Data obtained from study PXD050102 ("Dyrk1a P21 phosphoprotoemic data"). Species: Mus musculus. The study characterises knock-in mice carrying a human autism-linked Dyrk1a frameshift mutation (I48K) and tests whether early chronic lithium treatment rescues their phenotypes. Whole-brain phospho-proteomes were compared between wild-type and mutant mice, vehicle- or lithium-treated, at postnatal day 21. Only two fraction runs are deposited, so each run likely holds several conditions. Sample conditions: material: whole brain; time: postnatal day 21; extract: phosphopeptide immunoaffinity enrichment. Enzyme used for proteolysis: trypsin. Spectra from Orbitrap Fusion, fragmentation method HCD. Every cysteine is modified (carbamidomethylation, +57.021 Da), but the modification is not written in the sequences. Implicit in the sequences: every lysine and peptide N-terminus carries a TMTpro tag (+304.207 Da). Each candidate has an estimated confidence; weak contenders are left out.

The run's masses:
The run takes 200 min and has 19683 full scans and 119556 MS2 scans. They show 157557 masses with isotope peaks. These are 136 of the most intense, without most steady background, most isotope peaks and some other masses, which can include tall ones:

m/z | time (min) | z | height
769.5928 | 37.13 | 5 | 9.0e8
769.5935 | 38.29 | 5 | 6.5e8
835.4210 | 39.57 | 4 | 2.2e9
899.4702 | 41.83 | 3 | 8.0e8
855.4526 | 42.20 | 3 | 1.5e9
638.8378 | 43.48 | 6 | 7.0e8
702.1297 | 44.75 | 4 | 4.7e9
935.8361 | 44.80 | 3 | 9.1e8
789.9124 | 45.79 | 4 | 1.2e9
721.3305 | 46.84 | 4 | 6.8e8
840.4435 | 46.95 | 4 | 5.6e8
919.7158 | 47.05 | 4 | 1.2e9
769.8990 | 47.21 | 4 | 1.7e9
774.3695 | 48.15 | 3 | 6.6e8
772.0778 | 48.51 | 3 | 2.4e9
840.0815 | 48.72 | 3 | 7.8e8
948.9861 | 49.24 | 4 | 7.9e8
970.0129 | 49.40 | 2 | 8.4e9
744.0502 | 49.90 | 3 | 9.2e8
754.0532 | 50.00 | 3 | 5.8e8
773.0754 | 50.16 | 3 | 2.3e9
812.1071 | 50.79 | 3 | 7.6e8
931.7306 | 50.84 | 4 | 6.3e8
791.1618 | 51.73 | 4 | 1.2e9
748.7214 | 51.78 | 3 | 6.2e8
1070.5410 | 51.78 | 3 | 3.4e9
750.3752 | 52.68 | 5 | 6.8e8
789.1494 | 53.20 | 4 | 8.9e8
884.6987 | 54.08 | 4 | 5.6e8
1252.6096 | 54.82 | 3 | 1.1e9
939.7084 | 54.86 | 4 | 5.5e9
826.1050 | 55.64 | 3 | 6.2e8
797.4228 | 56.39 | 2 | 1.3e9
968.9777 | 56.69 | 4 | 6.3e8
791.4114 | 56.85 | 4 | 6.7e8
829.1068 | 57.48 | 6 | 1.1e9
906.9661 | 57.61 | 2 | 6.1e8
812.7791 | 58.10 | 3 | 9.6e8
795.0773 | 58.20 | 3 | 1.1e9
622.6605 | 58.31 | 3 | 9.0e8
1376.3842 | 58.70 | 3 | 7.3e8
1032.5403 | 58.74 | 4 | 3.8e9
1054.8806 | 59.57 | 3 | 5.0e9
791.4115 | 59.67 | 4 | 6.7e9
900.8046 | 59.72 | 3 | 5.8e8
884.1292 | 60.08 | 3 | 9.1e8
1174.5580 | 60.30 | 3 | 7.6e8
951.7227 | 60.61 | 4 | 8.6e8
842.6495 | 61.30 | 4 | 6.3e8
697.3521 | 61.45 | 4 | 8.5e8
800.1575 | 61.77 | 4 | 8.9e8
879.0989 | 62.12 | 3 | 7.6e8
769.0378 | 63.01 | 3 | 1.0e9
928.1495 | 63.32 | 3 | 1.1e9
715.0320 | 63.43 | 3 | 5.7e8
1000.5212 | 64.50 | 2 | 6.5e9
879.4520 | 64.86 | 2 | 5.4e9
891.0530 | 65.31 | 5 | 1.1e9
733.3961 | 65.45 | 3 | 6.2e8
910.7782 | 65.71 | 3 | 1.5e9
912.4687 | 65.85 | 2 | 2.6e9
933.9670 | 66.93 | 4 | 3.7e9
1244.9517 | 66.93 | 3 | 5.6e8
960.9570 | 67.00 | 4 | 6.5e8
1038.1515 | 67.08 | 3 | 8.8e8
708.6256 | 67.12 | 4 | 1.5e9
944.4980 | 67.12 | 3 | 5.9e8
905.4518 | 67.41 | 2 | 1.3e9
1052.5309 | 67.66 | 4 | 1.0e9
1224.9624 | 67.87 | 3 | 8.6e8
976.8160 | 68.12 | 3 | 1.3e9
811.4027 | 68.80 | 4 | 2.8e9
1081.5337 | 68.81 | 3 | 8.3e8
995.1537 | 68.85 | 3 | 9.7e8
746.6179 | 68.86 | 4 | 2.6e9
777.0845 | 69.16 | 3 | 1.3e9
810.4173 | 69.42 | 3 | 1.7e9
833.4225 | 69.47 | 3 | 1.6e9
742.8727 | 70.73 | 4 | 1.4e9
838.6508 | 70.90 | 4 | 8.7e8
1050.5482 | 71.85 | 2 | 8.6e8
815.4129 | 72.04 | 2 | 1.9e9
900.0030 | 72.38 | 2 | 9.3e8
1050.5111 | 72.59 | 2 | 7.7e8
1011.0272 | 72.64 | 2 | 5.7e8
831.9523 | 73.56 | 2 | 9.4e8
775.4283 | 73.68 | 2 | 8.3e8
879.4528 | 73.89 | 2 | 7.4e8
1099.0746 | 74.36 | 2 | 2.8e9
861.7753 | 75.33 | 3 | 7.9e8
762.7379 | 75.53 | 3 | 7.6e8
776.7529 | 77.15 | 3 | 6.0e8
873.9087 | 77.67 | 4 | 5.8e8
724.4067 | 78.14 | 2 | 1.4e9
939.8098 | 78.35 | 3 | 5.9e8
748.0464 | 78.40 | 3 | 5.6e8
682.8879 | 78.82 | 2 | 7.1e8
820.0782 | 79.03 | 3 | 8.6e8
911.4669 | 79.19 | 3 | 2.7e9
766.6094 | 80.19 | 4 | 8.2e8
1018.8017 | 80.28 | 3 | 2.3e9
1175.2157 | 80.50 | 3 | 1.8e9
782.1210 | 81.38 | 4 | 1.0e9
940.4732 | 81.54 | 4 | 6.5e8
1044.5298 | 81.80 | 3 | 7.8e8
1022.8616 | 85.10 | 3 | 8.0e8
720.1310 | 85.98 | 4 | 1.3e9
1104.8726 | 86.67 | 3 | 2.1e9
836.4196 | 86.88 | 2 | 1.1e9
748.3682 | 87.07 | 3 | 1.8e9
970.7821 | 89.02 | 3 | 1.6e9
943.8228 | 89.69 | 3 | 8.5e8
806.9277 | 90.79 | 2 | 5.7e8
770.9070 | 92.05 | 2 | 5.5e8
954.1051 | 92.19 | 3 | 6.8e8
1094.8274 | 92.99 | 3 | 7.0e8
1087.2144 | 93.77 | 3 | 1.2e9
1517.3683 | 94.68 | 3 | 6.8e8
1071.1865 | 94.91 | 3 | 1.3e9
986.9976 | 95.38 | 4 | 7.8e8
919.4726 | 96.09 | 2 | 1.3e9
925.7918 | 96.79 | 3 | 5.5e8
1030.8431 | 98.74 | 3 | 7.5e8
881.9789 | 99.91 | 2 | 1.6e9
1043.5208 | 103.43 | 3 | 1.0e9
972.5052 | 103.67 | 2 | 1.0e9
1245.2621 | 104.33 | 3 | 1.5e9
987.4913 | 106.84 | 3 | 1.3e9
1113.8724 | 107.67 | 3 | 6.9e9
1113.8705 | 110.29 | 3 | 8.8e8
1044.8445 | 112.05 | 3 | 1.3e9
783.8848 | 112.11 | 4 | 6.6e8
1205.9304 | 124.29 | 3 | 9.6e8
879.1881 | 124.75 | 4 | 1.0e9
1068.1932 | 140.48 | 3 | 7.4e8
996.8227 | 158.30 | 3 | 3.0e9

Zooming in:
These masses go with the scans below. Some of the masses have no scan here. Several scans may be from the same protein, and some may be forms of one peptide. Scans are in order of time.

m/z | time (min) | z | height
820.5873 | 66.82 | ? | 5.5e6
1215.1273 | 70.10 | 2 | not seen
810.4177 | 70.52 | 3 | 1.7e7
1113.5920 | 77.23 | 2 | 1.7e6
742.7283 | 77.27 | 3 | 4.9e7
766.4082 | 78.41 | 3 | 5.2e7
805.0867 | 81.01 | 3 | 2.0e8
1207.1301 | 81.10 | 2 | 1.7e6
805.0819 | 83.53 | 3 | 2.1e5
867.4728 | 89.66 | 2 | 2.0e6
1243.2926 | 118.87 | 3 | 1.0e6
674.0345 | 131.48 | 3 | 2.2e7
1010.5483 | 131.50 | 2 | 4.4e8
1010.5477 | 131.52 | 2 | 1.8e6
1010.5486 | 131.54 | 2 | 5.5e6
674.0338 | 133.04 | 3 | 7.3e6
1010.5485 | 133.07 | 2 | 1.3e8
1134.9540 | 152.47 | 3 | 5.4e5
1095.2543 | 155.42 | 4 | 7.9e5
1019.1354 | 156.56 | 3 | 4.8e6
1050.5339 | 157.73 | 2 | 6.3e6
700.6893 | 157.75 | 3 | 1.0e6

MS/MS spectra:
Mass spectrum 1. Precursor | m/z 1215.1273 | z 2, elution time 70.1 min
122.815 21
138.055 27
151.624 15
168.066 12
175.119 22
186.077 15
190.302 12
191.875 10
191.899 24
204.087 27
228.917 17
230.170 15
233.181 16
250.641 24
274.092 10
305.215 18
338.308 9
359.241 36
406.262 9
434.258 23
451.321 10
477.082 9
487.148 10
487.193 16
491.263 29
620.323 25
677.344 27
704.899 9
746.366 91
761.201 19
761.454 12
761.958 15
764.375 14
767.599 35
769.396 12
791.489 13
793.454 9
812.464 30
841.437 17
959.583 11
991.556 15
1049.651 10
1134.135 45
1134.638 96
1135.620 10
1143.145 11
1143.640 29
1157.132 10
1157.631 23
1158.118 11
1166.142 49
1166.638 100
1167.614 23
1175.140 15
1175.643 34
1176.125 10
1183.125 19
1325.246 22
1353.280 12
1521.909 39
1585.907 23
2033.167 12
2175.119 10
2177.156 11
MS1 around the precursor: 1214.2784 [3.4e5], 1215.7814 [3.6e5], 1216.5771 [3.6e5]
Assignment: EQDS(ph)PPM(ox)KPGALDAIR
How sure: high
Ions assigned: 175.119 [y1+], 359.241 [y3+], 812.464 [y8+], 1585.907 [y12+], 793.454 [y12++], 434.258 [b1+], 677.344 [b3+], 1521.909 [y12-CH4SO+], 761.454 [y12-CH4SO++], 746.366 [b4-H3PO4+], 406.262 [a1+], 1166.142 [precursor-H3PO4++], 1183.125 [precursor-CH4SO++], 305.215 [intact tag], 761.958 [y12-CH4SO++ 13C], 1166.638 [precursor-H3PO4++ 13C]

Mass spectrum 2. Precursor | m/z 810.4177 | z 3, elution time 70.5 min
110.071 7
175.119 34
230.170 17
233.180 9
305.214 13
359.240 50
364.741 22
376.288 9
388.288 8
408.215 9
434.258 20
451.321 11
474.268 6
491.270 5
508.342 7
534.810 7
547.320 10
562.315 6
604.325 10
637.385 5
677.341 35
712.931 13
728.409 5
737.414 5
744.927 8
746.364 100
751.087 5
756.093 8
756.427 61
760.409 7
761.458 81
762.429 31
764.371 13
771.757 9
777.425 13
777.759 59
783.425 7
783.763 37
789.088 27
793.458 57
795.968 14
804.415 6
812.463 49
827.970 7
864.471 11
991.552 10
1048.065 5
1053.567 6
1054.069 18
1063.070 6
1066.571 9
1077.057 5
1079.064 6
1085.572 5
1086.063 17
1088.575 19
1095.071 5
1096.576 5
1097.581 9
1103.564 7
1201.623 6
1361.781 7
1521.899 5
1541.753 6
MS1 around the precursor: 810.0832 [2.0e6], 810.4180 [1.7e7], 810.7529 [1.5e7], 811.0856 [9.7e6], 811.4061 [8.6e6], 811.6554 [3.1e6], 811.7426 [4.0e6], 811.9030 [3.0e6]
The same neutral mass as scan 1, at another charge and at about the same time. Shared peaks include that scan's b1+, b3+, y1+, y3+, y8+ and y12++.
Assignment: EQDS(ph)PPM(ox)KPGALDAIR
How sure: very high
Ions assigned: 175.119 [y1+], 359.240 [y3+], 474.268 [y4+], 812.463 [y8+], 744.927 [y11++], 793.458 [y12++], 434.258 [b1+], 562.315 [b2+], 677.341 [b3+], 712.931 [y11-CH4SO++], 1521.899 [y12-CH4SO+], 761.458 [y12-CH4SO++], 827.970 [y13-H3PO4++], 746.364 [b4-H3PO4+], 760.409 [b8-H3PO4++], 777.759 [precursor-H3PO4+++], 789.088 [precursor-CH4SO+++], 804.415 [precursor-H2O+++], 305.214 [intact tag]

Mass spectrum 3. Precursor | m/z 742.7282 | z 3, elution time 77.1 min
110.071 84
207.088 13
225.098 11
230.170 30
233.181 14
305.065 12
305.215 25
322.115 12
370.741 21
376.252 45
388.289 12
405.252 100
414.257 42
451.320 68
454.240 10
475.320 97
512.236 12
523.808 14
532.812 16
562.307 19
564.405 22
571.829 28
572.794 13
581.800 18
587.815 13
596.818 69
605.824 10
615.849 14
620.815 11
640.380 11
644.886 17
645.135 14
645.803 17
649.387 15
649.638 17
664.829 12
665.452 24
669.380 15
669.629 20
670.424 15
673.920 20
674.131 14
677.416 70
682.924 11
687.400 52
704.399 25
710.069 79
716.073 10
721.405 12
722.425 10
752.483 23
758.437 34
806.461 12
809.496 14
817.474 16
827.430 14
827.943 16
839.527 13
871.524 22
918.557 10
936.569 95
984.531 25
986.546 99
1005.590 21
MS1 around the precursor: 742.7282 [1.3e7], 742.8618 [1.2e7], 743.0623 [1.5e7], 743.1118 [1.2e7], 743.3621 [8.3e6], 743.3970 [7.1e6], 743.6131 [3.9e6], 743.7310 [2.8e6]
Assignment: AVPDALDHS(ph)PSSTLK
How sure: very high
Ions assigned: 451.320 [y1+], 564.405 [y2+], 665.452 [y3+], 752.483 [y4+], 936.569 [y6+], 620.815 [y8++], 376.252 [b1+], 475.320 [b2+], 687.400 [b4+], 758.437 [b5+], 871.524 [b6+], 986.546 [b7+], 562.307 [b8++], 645.803 [b9++], 918.557 [y6-H2O+], 1005.590 [y7-H3PO4+], 571.829 [y8-H3PO4++], 721.405 [y11-H3PO4++], 596.818 [b9-H3PO4++], 710.069 [precursor-H3PO4+++], 305.065 [int HS(ph)], 512.236 [int PDALD], 110.071 [immonium H], 305.215 [intact tag]

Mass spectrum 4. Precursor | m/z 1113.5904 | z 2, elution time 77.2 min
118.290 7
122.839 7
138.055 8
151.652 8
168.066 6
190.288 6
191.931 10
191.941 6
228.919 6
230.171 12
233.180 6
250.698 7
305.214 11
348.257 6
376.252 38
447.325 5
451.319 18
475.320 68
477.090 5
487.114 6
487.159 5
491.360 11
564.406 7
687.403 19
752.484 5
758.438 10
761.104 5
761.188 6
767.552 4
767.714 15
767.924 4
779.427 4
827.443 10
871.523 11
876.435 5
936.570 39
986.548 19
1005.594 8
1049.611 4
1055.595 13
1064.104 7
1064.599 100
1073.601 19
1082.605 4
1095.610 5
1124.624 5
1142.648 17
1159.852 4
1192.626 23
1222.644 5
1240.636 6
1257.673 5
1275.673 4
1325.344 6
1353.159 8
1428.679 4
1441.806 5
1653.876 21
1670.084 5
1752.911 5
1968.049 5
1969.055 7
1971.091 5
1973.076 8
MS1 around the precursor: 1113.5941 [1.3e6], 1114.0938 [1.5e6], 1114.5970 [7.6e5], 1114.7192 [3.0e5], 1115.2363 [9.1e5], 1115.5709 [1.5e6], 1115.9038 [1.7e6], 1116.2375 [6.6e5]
Same neutral mass as scan 3, at another charge and at about the same time. The peaks in common include scan 3's b4+, b5+, b6+, b7+, y1+, y2+, y4+ and y6+.
Assignment: AVPDALDHS(ph)PSSTLK
How sure: very high
Ions assigned: 451.319 [y1+], 564.406 [y2+], 752.484 [y4+], 936.570 [y6+], 1240.636 [y8+], 876.435 [y13++], 376.252 [b1+], 475.320 [b2+], 687.403 [b4+], 758.438 [b5+], 871.523 [b6+], 986.548 [b7+], 1005.594 [y7-H3PO4+], 1142.648 [y8-H3PO4+], 1257.673 [y9-H3PO4+], 1441.806 [y11-H3PO4+], 1653.876 [y13-H3PO4+], 827.443 [y13-H3PO4++], 1192.626 [b9-H3PO4+], 348.257 [a1+], 447.325 [a2+], 1064.599 [precursor-H3PO4++], 305.214 [intact tag]

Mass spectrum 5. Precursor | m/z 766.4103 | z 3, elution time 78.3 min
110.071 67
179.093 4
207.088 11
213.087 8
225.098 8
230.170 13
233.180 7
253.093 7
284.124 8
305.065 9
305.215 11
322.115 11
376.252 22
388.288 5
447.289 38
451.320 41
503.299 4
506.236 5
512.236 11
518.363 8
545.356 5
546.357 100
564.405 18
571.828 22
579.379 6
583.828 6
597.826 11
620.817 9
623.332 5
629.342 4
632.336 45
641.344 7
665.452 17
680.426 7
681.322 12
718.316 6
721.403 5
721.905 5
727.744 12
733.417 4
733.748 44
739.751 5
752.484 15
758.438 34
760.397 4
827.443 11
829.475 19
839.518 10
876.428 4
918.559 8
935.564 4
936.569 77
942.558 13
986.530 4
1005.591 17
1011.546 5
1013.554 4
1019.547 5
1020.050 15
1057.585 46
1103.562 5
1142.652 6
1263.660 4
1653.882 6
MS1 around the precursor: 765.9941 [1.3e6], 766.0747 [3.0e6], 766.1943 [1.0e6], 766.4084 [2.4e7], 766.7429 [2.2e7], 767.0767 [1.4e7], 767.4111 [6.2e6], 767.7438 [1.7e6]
Relative to scan 4, the neutral mass is about 71.04 Da heavier. Recurring here: that scan's b1+, y1+, y2+, y4+, y6+ and y13++. Shifted by that mass: scan 4's b2+ to 546.357 (b3+ here), b4+ to 758.438 (b5+ here), b5+ to 829.475 (b6+ here), b6+ to 942.558 (b7+ here), b7+ to 1057.585 (b8+ here).
Assignment: AAVPDALDHS(ph)PSSTLK
How sure: very high
Ions assigned: 451.320 [y1+], 564.405 [y2+], 665.452 [y3+], 752.484 [y4+], 839.518 [y5+], 936.569 [y6+], 1103.562 [y7+], 620.817 [y8++], 876.428 [y13++], 376.252 [b1+], 447.289 [b2+], 546.357 [b3+], 758.438 [b5+], 829.475 [b6+], 942.558 [b7+], 1057.585 [b8+], 597.826 [b9++], 681.322 [b10++], 918.559 [y6-H2O+], 1005.591 [y7-H3PO4+], 503.299 [y7-H3PO4++], 1142.652 [y8-H3PO4+], 571.828 [y8-H3PO4++], 629.342 [y9-H3PO4++], 721.403 [y11-H3PO4++], 1653.882 [y13-H3PO4+], 827.443 [y13-H3PO4++], 1263.660 [b10-H3PO4+], 632.336 [b10-H3PO4++], 518.363 [a3+], 733.748 [precursor-H3PO4+++], 760.397 [precursor-H2O+++], 213.087 [int PD], 225.098 [int DH-CO], 253.093 [int DH], 284.124 [int PDA], 305.065 [int HS(ph)], 512.236 [int PDALD], 110.071 [immonium H], 305.215 [intact tag], 721.905 [y11-H3PO4++ 13C]

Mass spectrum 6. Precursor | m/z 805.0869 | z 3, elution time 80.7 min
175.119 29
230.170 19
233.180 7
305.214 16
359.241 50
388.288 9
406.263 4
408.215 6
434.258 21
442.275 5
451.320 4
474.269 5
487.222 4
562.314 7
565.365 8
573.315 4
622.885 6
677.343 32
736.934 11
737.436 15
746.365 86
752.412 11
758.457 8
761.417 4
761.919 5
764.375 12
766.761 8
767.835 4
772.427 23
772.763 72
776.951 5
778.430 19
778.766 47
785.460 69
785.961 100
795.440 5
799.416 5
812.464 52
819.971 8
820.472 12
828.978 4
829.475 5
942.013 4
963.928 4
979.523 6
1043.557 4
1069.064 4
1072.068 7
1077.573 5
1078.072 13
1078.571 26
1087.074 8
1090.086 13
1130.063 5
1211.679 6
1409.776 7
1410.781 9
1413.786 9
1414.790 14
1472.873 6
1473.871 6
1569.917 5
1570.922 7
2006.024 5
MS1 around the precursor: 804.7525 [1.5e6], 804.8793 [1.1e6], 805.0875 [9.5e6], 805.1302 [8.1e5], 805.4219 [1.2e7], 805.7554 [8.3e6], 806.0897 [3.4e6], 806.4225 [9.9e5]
Compared with scan 2, this peptide measures about 15.99 Da lighter. The peaks in common include scan 2's b1+, b2+, b3+, y1+, y3+, y4+ and y8+. Shifted by that mass, divided by the ion's charge: scan 2's y11++ to 736.934, y12++ to 785.460.
Assignment: EQDS(ph)PPMKPGALDAIR
How sure: very high
Ions assigned: 175.119 [y1+], 359.241 [y3+], 474.269 [y4+], 812.464 [y8+], 622.885 [y9++], 1472.873 [y11+], 736.934 [y11++], 1569.917 [y12+], 785.460 [y12++], 434.258 [b1+], 562.314 [b2+], 677.343 [b3+], 795.440 [y8-NH3+], 776.951 [y12-NH3++], 819.971 [y13-H3PO4++], 746.365 [b4-H3PO4+], 752.412 [b8-H3PO4++], 406.263 [a1+], 772.427 [precursor-H3PO4+++], 799.416 [precursor-NH3+++], 758.457 [int PPMK], 305.214 [intact tag], 737.436 [y11++ 13C], 785.961 [y12++ 13C], 820.472 [y13-H3PO4++ 13C], 1473.871 [y11+ 13C], 1570.922 [y12+ 13C]

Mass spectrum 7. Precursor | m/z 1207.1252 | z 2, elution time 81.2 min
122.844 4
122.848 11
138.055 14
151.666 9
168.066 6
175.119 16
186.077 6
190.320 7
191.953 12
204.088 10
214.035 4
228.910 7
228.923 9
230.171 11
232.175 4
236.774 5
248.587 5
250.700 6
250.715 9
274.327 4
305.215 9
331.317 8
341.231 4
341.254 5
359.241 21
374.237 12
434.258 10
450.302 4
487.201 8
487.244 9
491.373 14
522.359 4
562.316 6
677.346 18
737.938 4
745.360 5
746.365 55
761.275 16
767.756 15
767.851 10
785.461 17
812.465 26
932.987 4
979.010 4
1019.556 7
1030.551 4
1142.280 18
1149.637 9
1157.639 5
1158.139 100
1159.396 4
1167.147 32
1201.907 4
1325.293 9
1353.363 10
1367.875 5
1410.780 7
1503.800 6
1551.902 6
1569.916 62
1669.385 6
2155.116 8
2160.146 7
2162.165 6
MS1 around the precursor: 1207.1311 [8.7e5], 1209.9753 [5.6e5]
Same neutral mass as scan 6, in a different charge state and at about the same time. The peaks in common include that scan's b1+, b2+, b3+, y1+, y3+, y8+, y12+ and y12++.
Assignment: EQDS(ph)PPMKPGALDAIR
How sure: high
Ions assigned: 175.119 [y1+], 359.241 [y3+], 812.465 [y8+], 1569.916 [y12+], 785.461 [y12++], 434.258 [b1+], 562.316 [b2+], 677.346 [b3+], 341.231 [y3-H2O+], 1551.902 [y12-H2O+], 746.365 [b4-H3PO4+], 1158.139 [precursor-H3PO4++], 305.215 [intact tag]

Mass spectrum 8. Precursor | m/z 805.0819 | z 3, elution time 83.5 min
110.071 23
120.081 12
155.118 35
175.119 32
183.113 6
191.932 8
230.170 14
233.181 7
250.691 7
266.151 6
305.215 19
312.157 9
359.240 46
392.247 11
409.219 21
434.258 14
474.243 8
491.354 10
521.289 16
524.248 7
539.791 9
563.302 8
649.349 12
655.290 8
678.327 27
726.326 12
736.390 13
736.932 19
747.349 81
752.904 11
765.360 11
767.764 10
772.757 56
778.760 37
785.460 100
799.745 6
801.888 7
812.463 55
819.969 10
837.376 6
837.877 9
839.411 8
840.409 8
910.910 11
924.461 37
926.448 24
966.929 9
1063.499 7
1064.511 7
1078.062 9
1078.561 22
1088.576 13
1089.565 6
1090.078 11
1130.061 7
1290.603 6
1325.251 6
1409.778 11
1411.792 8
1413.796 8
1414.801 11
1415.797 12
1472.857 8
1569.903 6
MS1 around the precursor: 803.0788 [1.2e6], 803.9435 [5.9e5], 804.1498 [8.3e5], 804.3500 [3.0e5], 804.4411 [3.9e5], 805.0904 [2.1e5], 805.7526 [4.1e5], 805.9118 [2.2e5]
Same neutral mass as scan 7, at another charge, but 2 min later. The peaks in common include scan 7's b1+, y1+, y3+, y8+, y12+ and y12++.
Assignment: EQDS(ph)PPMKPGALDAIR
How sure: high
Ions assigned: 175.119 [y1+], 359.240 [y3+], 812.463 [y8+], 1472.857 [y11+], 736.932 [y11++], 1569.903 [y12+], 785.460 [y12++], 434.258 [b1+], 819.969 [y13-H3PO4++], 649.349 [a3+], 305.215 [intact tag]

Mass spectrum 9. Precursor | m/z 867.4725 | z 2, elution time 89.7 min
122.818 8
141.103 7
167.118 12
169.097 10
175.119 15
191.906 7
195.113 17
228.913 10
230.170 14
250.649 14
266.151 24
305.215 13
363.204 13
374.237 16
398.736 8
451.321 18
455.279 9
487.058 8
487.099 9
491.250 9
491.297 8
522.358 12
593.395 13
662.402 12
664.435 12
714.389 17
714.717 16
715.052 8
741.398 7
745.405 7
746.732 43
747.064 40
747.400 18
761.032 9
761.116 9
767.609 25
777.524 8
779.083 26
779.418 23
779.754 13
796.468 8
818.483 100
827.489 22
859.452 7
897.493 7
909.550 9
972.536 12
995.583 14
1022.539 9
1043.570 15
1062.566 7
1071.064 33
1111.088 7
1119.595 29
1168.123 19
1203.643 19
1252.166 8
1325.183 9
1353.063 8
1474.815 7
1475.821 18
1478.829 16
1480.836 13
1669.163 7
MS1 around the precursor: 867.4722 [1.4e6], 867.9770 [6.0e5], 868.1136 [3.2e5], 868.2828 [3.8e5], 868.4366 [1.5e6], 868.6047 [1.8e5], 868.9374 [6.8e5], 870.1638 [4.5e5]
Assignment: S(ph)LEENLAAAK
How sure: very high
Ions assigned: 451.321 [y1+], 522.358 [y2+], 593.395 [y3+], 664.435 [y4+], 777.524 [y5+], 745.405 [b4-H3PO4+], 859.452 [b5-H3PO4+], 972.536 [b6-H3PO4+], 1043.570 [b7-H3PO4+], 818.483 [precursor-H3PO4++], 305.215 [intact tag]

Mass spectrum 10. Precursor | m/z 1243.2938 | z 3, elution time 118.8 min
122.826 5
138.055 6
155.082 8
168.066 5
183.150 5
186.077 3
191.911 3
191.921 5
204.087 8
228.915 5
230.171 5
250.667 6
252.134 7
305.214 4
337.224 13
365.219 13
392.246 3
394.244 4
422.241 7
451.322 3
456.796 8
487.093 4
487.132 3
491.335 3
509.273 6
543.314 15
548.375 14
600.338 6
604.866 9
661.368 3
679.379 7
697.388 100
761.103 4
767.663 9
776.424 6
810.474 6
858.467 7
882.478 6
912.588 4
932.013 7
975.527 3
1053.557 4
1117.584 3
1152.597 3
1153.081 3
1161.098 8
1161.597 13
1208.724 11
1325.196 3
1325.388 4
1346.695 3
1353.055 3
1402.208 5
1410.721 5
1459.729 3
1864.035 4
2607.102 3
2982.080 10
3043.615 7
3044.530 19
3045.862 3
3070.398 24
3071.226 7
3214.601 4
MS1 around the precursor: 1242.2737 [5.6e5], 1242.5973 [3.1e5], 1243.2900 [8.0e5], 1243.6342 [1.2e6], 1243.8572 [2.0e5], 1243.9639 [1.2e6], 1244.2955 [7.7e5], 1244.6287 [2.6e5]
Assignment: SQQQKPEEEAVSS(ph)SQSPTATEIPGPLGSGL
How sure: low
Other contenders: SQQQKPEEEAVSSS(ph)QSPTATEIPGPLGSGL (very low)
Ions assigned for the leading candidate: 543.314 [y6+], 600.338 [y7+], 697.388 [y8+], 810.474 [y9+], 392.246 [b1+], 776.424 [b4+], 1208.724 [b5+], 604.866 [b5++], 882.478 [b10++], 932.013 [b11++], 975.527 [b12++], 679.379 [y8-H2O+], 1053.557 [b14-H3PO4++], 1117.584 [b15-H3PO4++], 1161.098 [b16-H3PO4++], 1410.721 [b21-H3PO4++], 252.134 [int PGP], 365.219 [int IPGP], 422.241 [int PGPLG], 509.273 [int PGPLGS], 305.214 [intact tag], 1161.597 [b16-H3PO4++ 13C]

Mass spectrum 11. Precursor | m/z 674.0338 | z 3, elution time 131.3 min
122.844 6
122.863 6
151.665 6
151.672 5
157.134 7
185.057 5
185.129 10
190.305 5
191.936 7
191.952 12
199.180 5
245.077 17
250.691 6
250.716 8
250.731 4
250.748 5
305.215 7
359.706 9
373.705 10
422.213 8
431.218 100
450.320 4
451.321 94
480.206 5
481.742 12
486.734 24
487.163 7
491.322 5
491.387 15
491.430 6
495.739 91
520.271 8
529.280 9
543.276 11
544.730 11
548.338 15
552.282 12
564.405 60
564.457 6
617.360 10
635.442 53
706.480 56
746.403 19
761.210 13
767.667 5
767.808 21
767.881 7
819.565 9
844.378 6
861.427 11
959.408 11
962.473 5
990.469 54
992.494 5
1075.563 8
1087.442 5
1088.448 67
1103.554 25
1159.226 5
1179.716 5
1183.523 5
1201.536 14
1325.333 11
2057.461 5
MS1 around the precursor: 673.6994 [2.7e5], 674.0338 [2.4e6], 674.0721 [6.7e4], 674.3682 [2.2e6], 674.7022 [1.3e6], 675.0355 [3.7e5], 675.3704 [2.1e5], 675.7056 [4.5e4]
Assignment: GSVS(ph)EDELIAAIK
How sure: very high
Ions assigned: 451.321 [y1+], 564.405 [y2+], 635.442 [y3+], 706.480 [y4+], 819.565 [y5+], 548.338 [b3+], 844.378 [b5+], 959.408 [b6+], 1088.448 [b7+], 1201.536 [b8+], 617.360 [b4-H3PO4+], 746.403 [b5-H3PO4+], 861.427 [b6-H3PO4+], 990.469 [b7-H3PO4+], 1103.554 [b8-H3PO4+], 1183.523 [b8-H2O+], 157.134 [int IA-CO], 185.129 [int IA], 245.077 [int ED], 305.215 [intact tag]

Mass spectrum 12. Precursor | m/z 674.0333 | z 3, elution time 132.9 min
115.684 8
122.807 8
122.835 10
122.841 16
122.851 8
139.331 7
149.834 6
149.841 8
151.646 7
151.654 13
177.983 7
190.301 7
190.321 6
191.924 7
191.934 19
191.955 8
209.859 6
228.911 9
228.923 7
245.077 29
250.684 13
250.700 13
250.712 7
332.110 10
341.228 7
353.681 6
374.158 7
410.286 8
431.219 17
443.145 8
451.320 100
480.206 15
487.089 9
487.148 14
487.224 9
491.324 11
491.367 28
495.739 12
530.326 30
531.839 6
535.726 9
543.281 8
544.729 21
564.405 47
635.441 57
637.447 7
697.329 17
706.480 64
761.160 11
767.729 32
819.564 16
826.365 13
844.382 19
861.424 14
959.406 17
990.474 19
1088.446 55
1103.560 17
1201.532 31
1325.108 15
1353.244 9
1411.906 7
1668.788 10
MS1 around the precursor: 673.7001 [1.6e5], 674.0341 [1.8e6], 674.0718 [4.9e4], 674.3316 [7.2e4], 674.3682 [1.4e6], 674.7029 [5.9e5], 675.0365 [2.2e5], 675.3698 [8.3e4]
The same precursor as scan 11, but 2 min later. A modification may sit on another residue here, which would move the fragments between the two sites. The peaks in common include scan 11's b6+, b7+, b8+, y1+, y2+, y3+, y4+ and y5+.
Assignment: GS(ph)VSEDELIAAIK
How sure: very high
Ions assigned: 451.320 [y1+], 564.405 [y2+], 635.441 [y3+], 706.480 [y4+], 819.564 [y5+], 410.286 [y5++], 844.382 [b5+], 959.406 [b6+], 1088.446 [b7+], 1201.532 [b8+], 530.326 [b3-H3PO4+], 697.329 [b4-H2O+], 826.365 [b5-H2O+], 861.424 [b6-H3PO4+], 990.474 [b7-H3PO4+], 1103.560 [b8-H3PO4+], 245.077 [int ED], 332.110 [int SED]

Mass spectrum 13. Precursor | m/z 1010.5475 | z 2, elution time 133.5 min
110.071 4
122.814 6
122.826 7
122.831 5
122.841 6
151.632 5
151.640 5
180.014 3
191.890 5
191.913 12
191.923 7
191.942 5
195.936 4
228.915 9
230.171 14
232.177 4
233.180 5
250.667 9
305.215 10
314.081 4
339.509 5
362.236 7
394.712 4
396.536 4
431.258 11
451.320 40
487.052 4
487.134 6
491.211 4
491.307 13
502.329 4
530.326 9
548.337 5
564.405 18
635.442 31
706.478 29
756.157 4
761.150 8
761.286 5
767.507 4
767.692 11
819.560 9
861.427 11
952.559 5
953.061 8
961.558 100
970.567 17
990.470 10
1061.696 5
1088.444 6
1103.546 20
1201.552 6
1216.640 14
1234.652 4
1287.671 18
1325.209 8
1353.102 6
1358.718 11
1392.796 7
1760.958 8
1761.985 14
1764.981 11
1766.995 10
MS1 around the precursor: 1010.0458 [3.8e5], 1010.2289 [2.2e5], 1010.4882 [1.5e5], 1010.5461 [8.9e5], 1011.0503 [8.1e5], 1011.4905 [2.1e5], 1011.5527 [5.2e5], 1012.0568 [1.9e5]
Same neutral mass as scan 11, in a different charge state, but 2 min later. A modification may sit on another residue here, which would move the fragments between the two sites. Shared peaks include that scan's b7+, y1+, y2+, y3+, y4+ and y5+.
Assignment: GS(ph)VSEDELIAAIK
How sure: moderate
Other contenders: GSVS(ph)EDELIAAIK (very low)
Ions assigned for the leading candidate: 451.320 [y1+], 564.405 [y2+], 635.442 [y3+], 706.478 [y4+], 819.560 [y5+], 1061.696 [y7+], 1392.796 [y10+], 362.236 [b1+], 1088.444 [b7+], 431.258 [b2-H3PO4+], 530.326 [b3-H3PO4+], 861.427 [b6-H3PO4+], 990.470 [b7-H3PO4+], 1103.546 [b8-H3PO4+], 1216.640 [b9-H3PO4+], 1287.671 [b10-H3PO4+], 1358.718 [b11-H3PO4+], 961.558 [precursor-H3PO4++], 305.215 [intact tag]

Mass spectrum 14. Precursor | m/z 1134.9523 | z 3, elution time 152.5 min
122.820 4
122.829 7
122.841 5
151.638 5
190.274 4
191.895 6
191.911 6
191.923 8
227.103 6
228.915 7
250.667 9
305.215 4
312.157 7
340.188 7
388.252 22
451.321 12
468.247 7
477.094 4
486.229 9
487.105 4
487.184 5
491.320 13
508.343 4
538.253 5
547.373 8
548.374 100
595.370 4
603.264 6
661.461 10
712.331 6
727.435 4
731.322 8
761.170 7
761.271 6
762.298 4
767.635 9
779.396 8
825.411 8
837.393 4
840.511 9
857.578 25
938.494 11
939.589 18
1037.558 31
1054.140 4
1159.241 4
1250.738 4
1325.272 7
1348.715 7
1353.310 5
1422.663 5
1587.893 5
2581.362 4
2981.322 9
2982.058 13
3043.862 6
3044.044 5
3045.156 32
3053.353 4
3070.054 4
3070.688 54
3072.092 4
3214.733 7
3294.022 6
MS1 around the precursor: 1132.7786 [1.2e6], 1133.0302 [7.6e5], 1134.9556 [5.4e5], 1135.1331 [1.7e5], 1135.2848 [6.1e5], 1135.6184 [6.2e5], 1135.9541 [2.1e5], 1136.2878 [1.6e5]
Assignment: T(ph)PELIVPVDPELQPSTSTEQPVIPK
How sure: high
Ions assigned: 451.321 [y1+], 548.374 [y2+], 661.461 [y3+], 857.578 [y5+], 1587.893 [y12+], 486.229 [b1+], 712.331 [b3+], 825.411 [b4+], 938.494 [b5+], 1037.558 [b6+], 1348.715 [b9+], 727.435 [b4-H3PO4+], 840.511 [b5-H3PO4+], 939.589 [b6-H3PO4+], 1250.738 [b9-H3PO4+], 227.103 [int PE], 312.157 [int PVD], 340.188 [int PEL], 468.247 [int PELQ], 538.253 [int PVDPE], 603.264 [int PSTSTE], 305.215 [intact tag]

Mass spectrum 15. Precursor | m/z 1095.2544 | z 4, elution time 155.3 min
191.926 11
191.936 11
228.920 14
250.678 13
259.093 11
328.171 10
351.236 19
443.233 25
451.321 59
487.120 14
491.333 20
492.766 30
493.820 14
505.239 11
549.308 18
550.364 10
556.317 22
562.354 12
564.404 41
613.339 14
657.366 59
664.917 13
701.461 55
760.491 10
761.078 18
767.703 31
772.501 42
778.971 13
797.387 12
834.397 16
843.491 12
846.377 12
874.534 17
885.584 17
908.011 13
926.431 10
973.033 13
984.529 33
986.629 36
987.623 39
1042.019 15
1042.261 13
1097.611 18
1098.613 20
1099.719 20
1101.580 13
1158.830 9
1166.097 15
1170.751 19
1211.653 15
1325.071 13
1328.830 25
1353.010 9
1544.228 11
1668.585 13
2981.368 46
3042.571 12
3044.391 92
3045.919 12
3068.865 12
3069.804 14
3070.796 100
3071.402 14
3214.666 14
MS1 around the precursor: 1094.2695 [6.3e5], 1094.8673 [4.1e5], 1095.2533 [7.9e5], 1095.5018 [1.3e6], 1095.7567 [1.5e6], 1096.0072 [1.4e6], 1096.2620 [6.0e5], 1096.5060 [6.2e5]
Assignment: NHTPMVINS(ph)DT(ph)DEEEEEEEEEVSAALTLAHLK
How sure: very high
Ions assigned: 451.321 [y1+], 564.404 [y2+], 701.461 [y3+], 351.236 [y3++], 772.501 [y4+], 885.584 [y5+], 986.629 [y6+], 493.820 [y6++], 1099.719 [y7+], 550.364 [y7++], 1170.751 [y8+], 1328.830 [y10+], 664.917 [y10++], 778.971 [y12++], 843.491 [y13++], 908.011 [y14++], 1101.580 [y17++], 1166.097 [y18++], 556.317 [b2+], 657.366 [b3+], 443.233 [b5++], 984.529 [b6+], 492.766 [b6++], 1097.611 [b7+], 549.308 [b7++], 1211.653 [b8+], 846.377 [b12-H3PO4++], 259.093 [int EE], 328.171 [int PMV], 1098.613 [b7+ 13C]

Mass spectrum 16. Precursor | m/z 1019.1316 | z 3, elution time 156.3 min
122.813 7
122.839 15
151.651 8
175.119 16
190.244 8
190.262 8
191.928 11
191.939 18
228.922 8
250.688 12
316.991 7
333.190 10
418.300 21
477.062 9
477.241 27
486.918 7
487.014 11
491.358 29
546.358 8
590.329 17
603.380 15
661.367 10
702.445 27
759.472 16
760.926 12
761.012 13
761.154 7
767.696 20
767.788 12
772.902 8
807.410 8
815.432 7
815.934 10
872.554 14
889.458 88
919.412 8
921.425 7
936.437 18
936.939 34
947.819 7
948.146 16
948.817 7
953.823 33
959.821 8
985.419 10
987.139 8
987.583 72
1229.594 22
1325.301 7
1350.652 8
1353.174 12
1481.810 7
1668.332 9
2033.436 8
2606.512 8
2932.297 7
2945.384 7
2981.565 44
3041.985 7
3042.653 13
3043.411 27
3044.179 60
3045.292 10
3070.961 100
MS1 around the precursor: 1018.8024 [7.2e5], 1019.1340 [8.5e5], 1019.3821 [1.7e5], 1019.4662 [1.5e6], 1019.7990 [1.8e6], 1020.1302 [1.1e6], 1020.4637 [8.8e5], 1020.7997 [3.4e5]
Assignment: not identified

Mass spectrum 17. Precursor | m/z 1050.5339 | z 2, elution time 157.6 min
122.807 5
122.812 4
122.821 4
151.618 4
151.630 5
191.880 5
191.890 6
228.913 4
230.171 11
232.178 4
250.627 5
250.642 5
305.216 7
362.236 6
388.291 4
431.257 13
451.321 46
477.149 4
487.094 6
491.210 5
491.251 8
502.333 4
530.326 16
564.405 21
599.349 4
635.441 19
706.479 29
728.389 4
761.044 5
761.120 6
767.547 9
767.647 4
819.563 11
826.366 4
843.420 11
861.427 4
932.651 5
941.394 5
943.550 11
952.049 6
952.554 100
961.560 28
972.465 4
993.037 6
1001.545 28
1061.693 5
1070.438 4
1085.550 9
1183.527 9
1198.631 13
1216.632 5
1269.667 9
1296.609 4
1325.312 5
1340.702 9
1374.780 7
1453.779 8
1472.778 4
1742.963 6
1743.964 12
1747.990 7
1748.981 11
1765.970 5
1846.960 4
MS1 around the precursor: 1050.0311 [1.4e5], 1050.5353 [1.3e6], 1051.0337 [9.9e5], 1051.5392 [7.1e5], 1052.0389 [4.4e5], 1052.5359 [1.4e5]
Compared with scan 11, this peptide measures about 79.97 Da heavier. The peaks in common include scan 11's y1+, y2+, y3+, y4+ and y5+.
Assignment: GS(ph)VS(ph)EDELIAAIK
How sure: very high
Ions assigned: 451.321 [y1+], 564.405 [y2+], 635.441 [y3+], 706.479 [y4+], 819.563 [y5+], 932.651 [y6+], 1061.693 [y7+], 362.236 [b1+], 1374.780 [y10-H3PO4+], 431.257 [b2-H3PO4+], 530.326 [b3-H3PO4+], 826.366 [b5-H3PO4+], 941.394 [b6-H3PO4+], 1070.438 [b7-H3PO4+], 1183.527 [b8-H3PO4+], 1296.609 [b9-H3PO4+], 1001.545 [precursor-H3PO4++], 305.216 [intact tag]

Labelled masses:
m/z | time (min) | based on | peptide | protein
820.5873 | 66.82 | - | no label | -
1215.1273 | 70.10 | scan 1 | EQDS(ph)PPM(ox)KPGALDAIR | Rtn1
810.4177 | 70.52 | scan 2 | EQDS(ph)PPM(ox)KPGALDAIR | Rtn1
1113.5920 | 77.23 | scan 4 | AVPDALDHS(ph)PSSTLK | Rtn1
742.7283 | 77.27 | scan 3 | AVPDALDHS(ph)PSSTLK | Rtn1
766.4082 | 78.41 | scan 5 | AAVPDALDHS(ph)PSSTLK | Rtn1
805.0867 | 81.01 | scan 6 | EQDS(ph)PPMKPGALDAIR | Rtn1
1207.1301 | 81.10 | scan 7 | EQDS(ph)PPMKPGALDAIR | Rtn1
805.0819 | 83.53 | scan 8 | EQDS(ph)PPMKPGALDAIR | Rtn1
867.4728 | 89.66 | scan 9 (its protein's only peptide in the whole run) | S(ph)LEENLAAAK | Lztfl1 (rests on one peptide)
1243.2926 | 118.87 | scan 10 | SQQQKPEEEAVSS(ph)SQSPTATEIPGPLGSGL (site uncertain) | Rtn1
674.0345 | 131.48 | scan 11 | GSVS(ph)EDELIAAIK | Rtn1
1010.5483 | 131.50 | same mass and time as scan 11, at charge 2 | GSVS(ph)EDELIAAIK | Rtn1
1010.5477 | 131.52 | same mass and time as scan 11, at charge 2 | GSVS(ph)EDELIAAIK | Rtn1
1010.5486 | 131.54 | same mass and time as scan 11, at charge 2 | GSVS(ph)EDELIAAIK | Rtn1
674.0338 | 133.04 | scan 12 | GS(ph)VSEDELIAAIK | Rtn1
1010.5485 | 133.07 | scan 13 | GS(ph)VSEDELIAAIK (site uncertain) | Rtn1
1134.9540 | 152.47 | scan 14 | T(ph)PELIVPVDPELQPSTSTEQPVIPK | Mdc1
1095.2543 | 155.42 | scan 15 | NHTPMVINS(ph)DT(ph)DEEEEEEEEEVSAALTLAHLK | a variant or close relative of Mdc1
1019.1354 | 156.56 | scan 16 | no label | -
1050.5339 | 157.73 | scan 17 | GS(ph)VS(ph)EDELIAAIK | Rtn1
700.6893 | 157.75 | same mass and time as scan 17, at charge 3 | GS(ph)VS(ph)EDELIAAIK | Rtn1

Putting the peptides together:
- Scans 1, 2, 3, 4, 5, 6, 7, 8, 10, 11, 12, 13 and 17: 5 peptides of Reticulon-1 (Rtn1, Q8K0T0). These scans cover residues 83-98, 349-361, 484-499 and 552-581 of its 780 residues.
- Scans 14 and 15: 2 peptides of Mediator of DNA damage checkpoint protein 1 (Mdc1, Q5PSV9) or of its close relatives.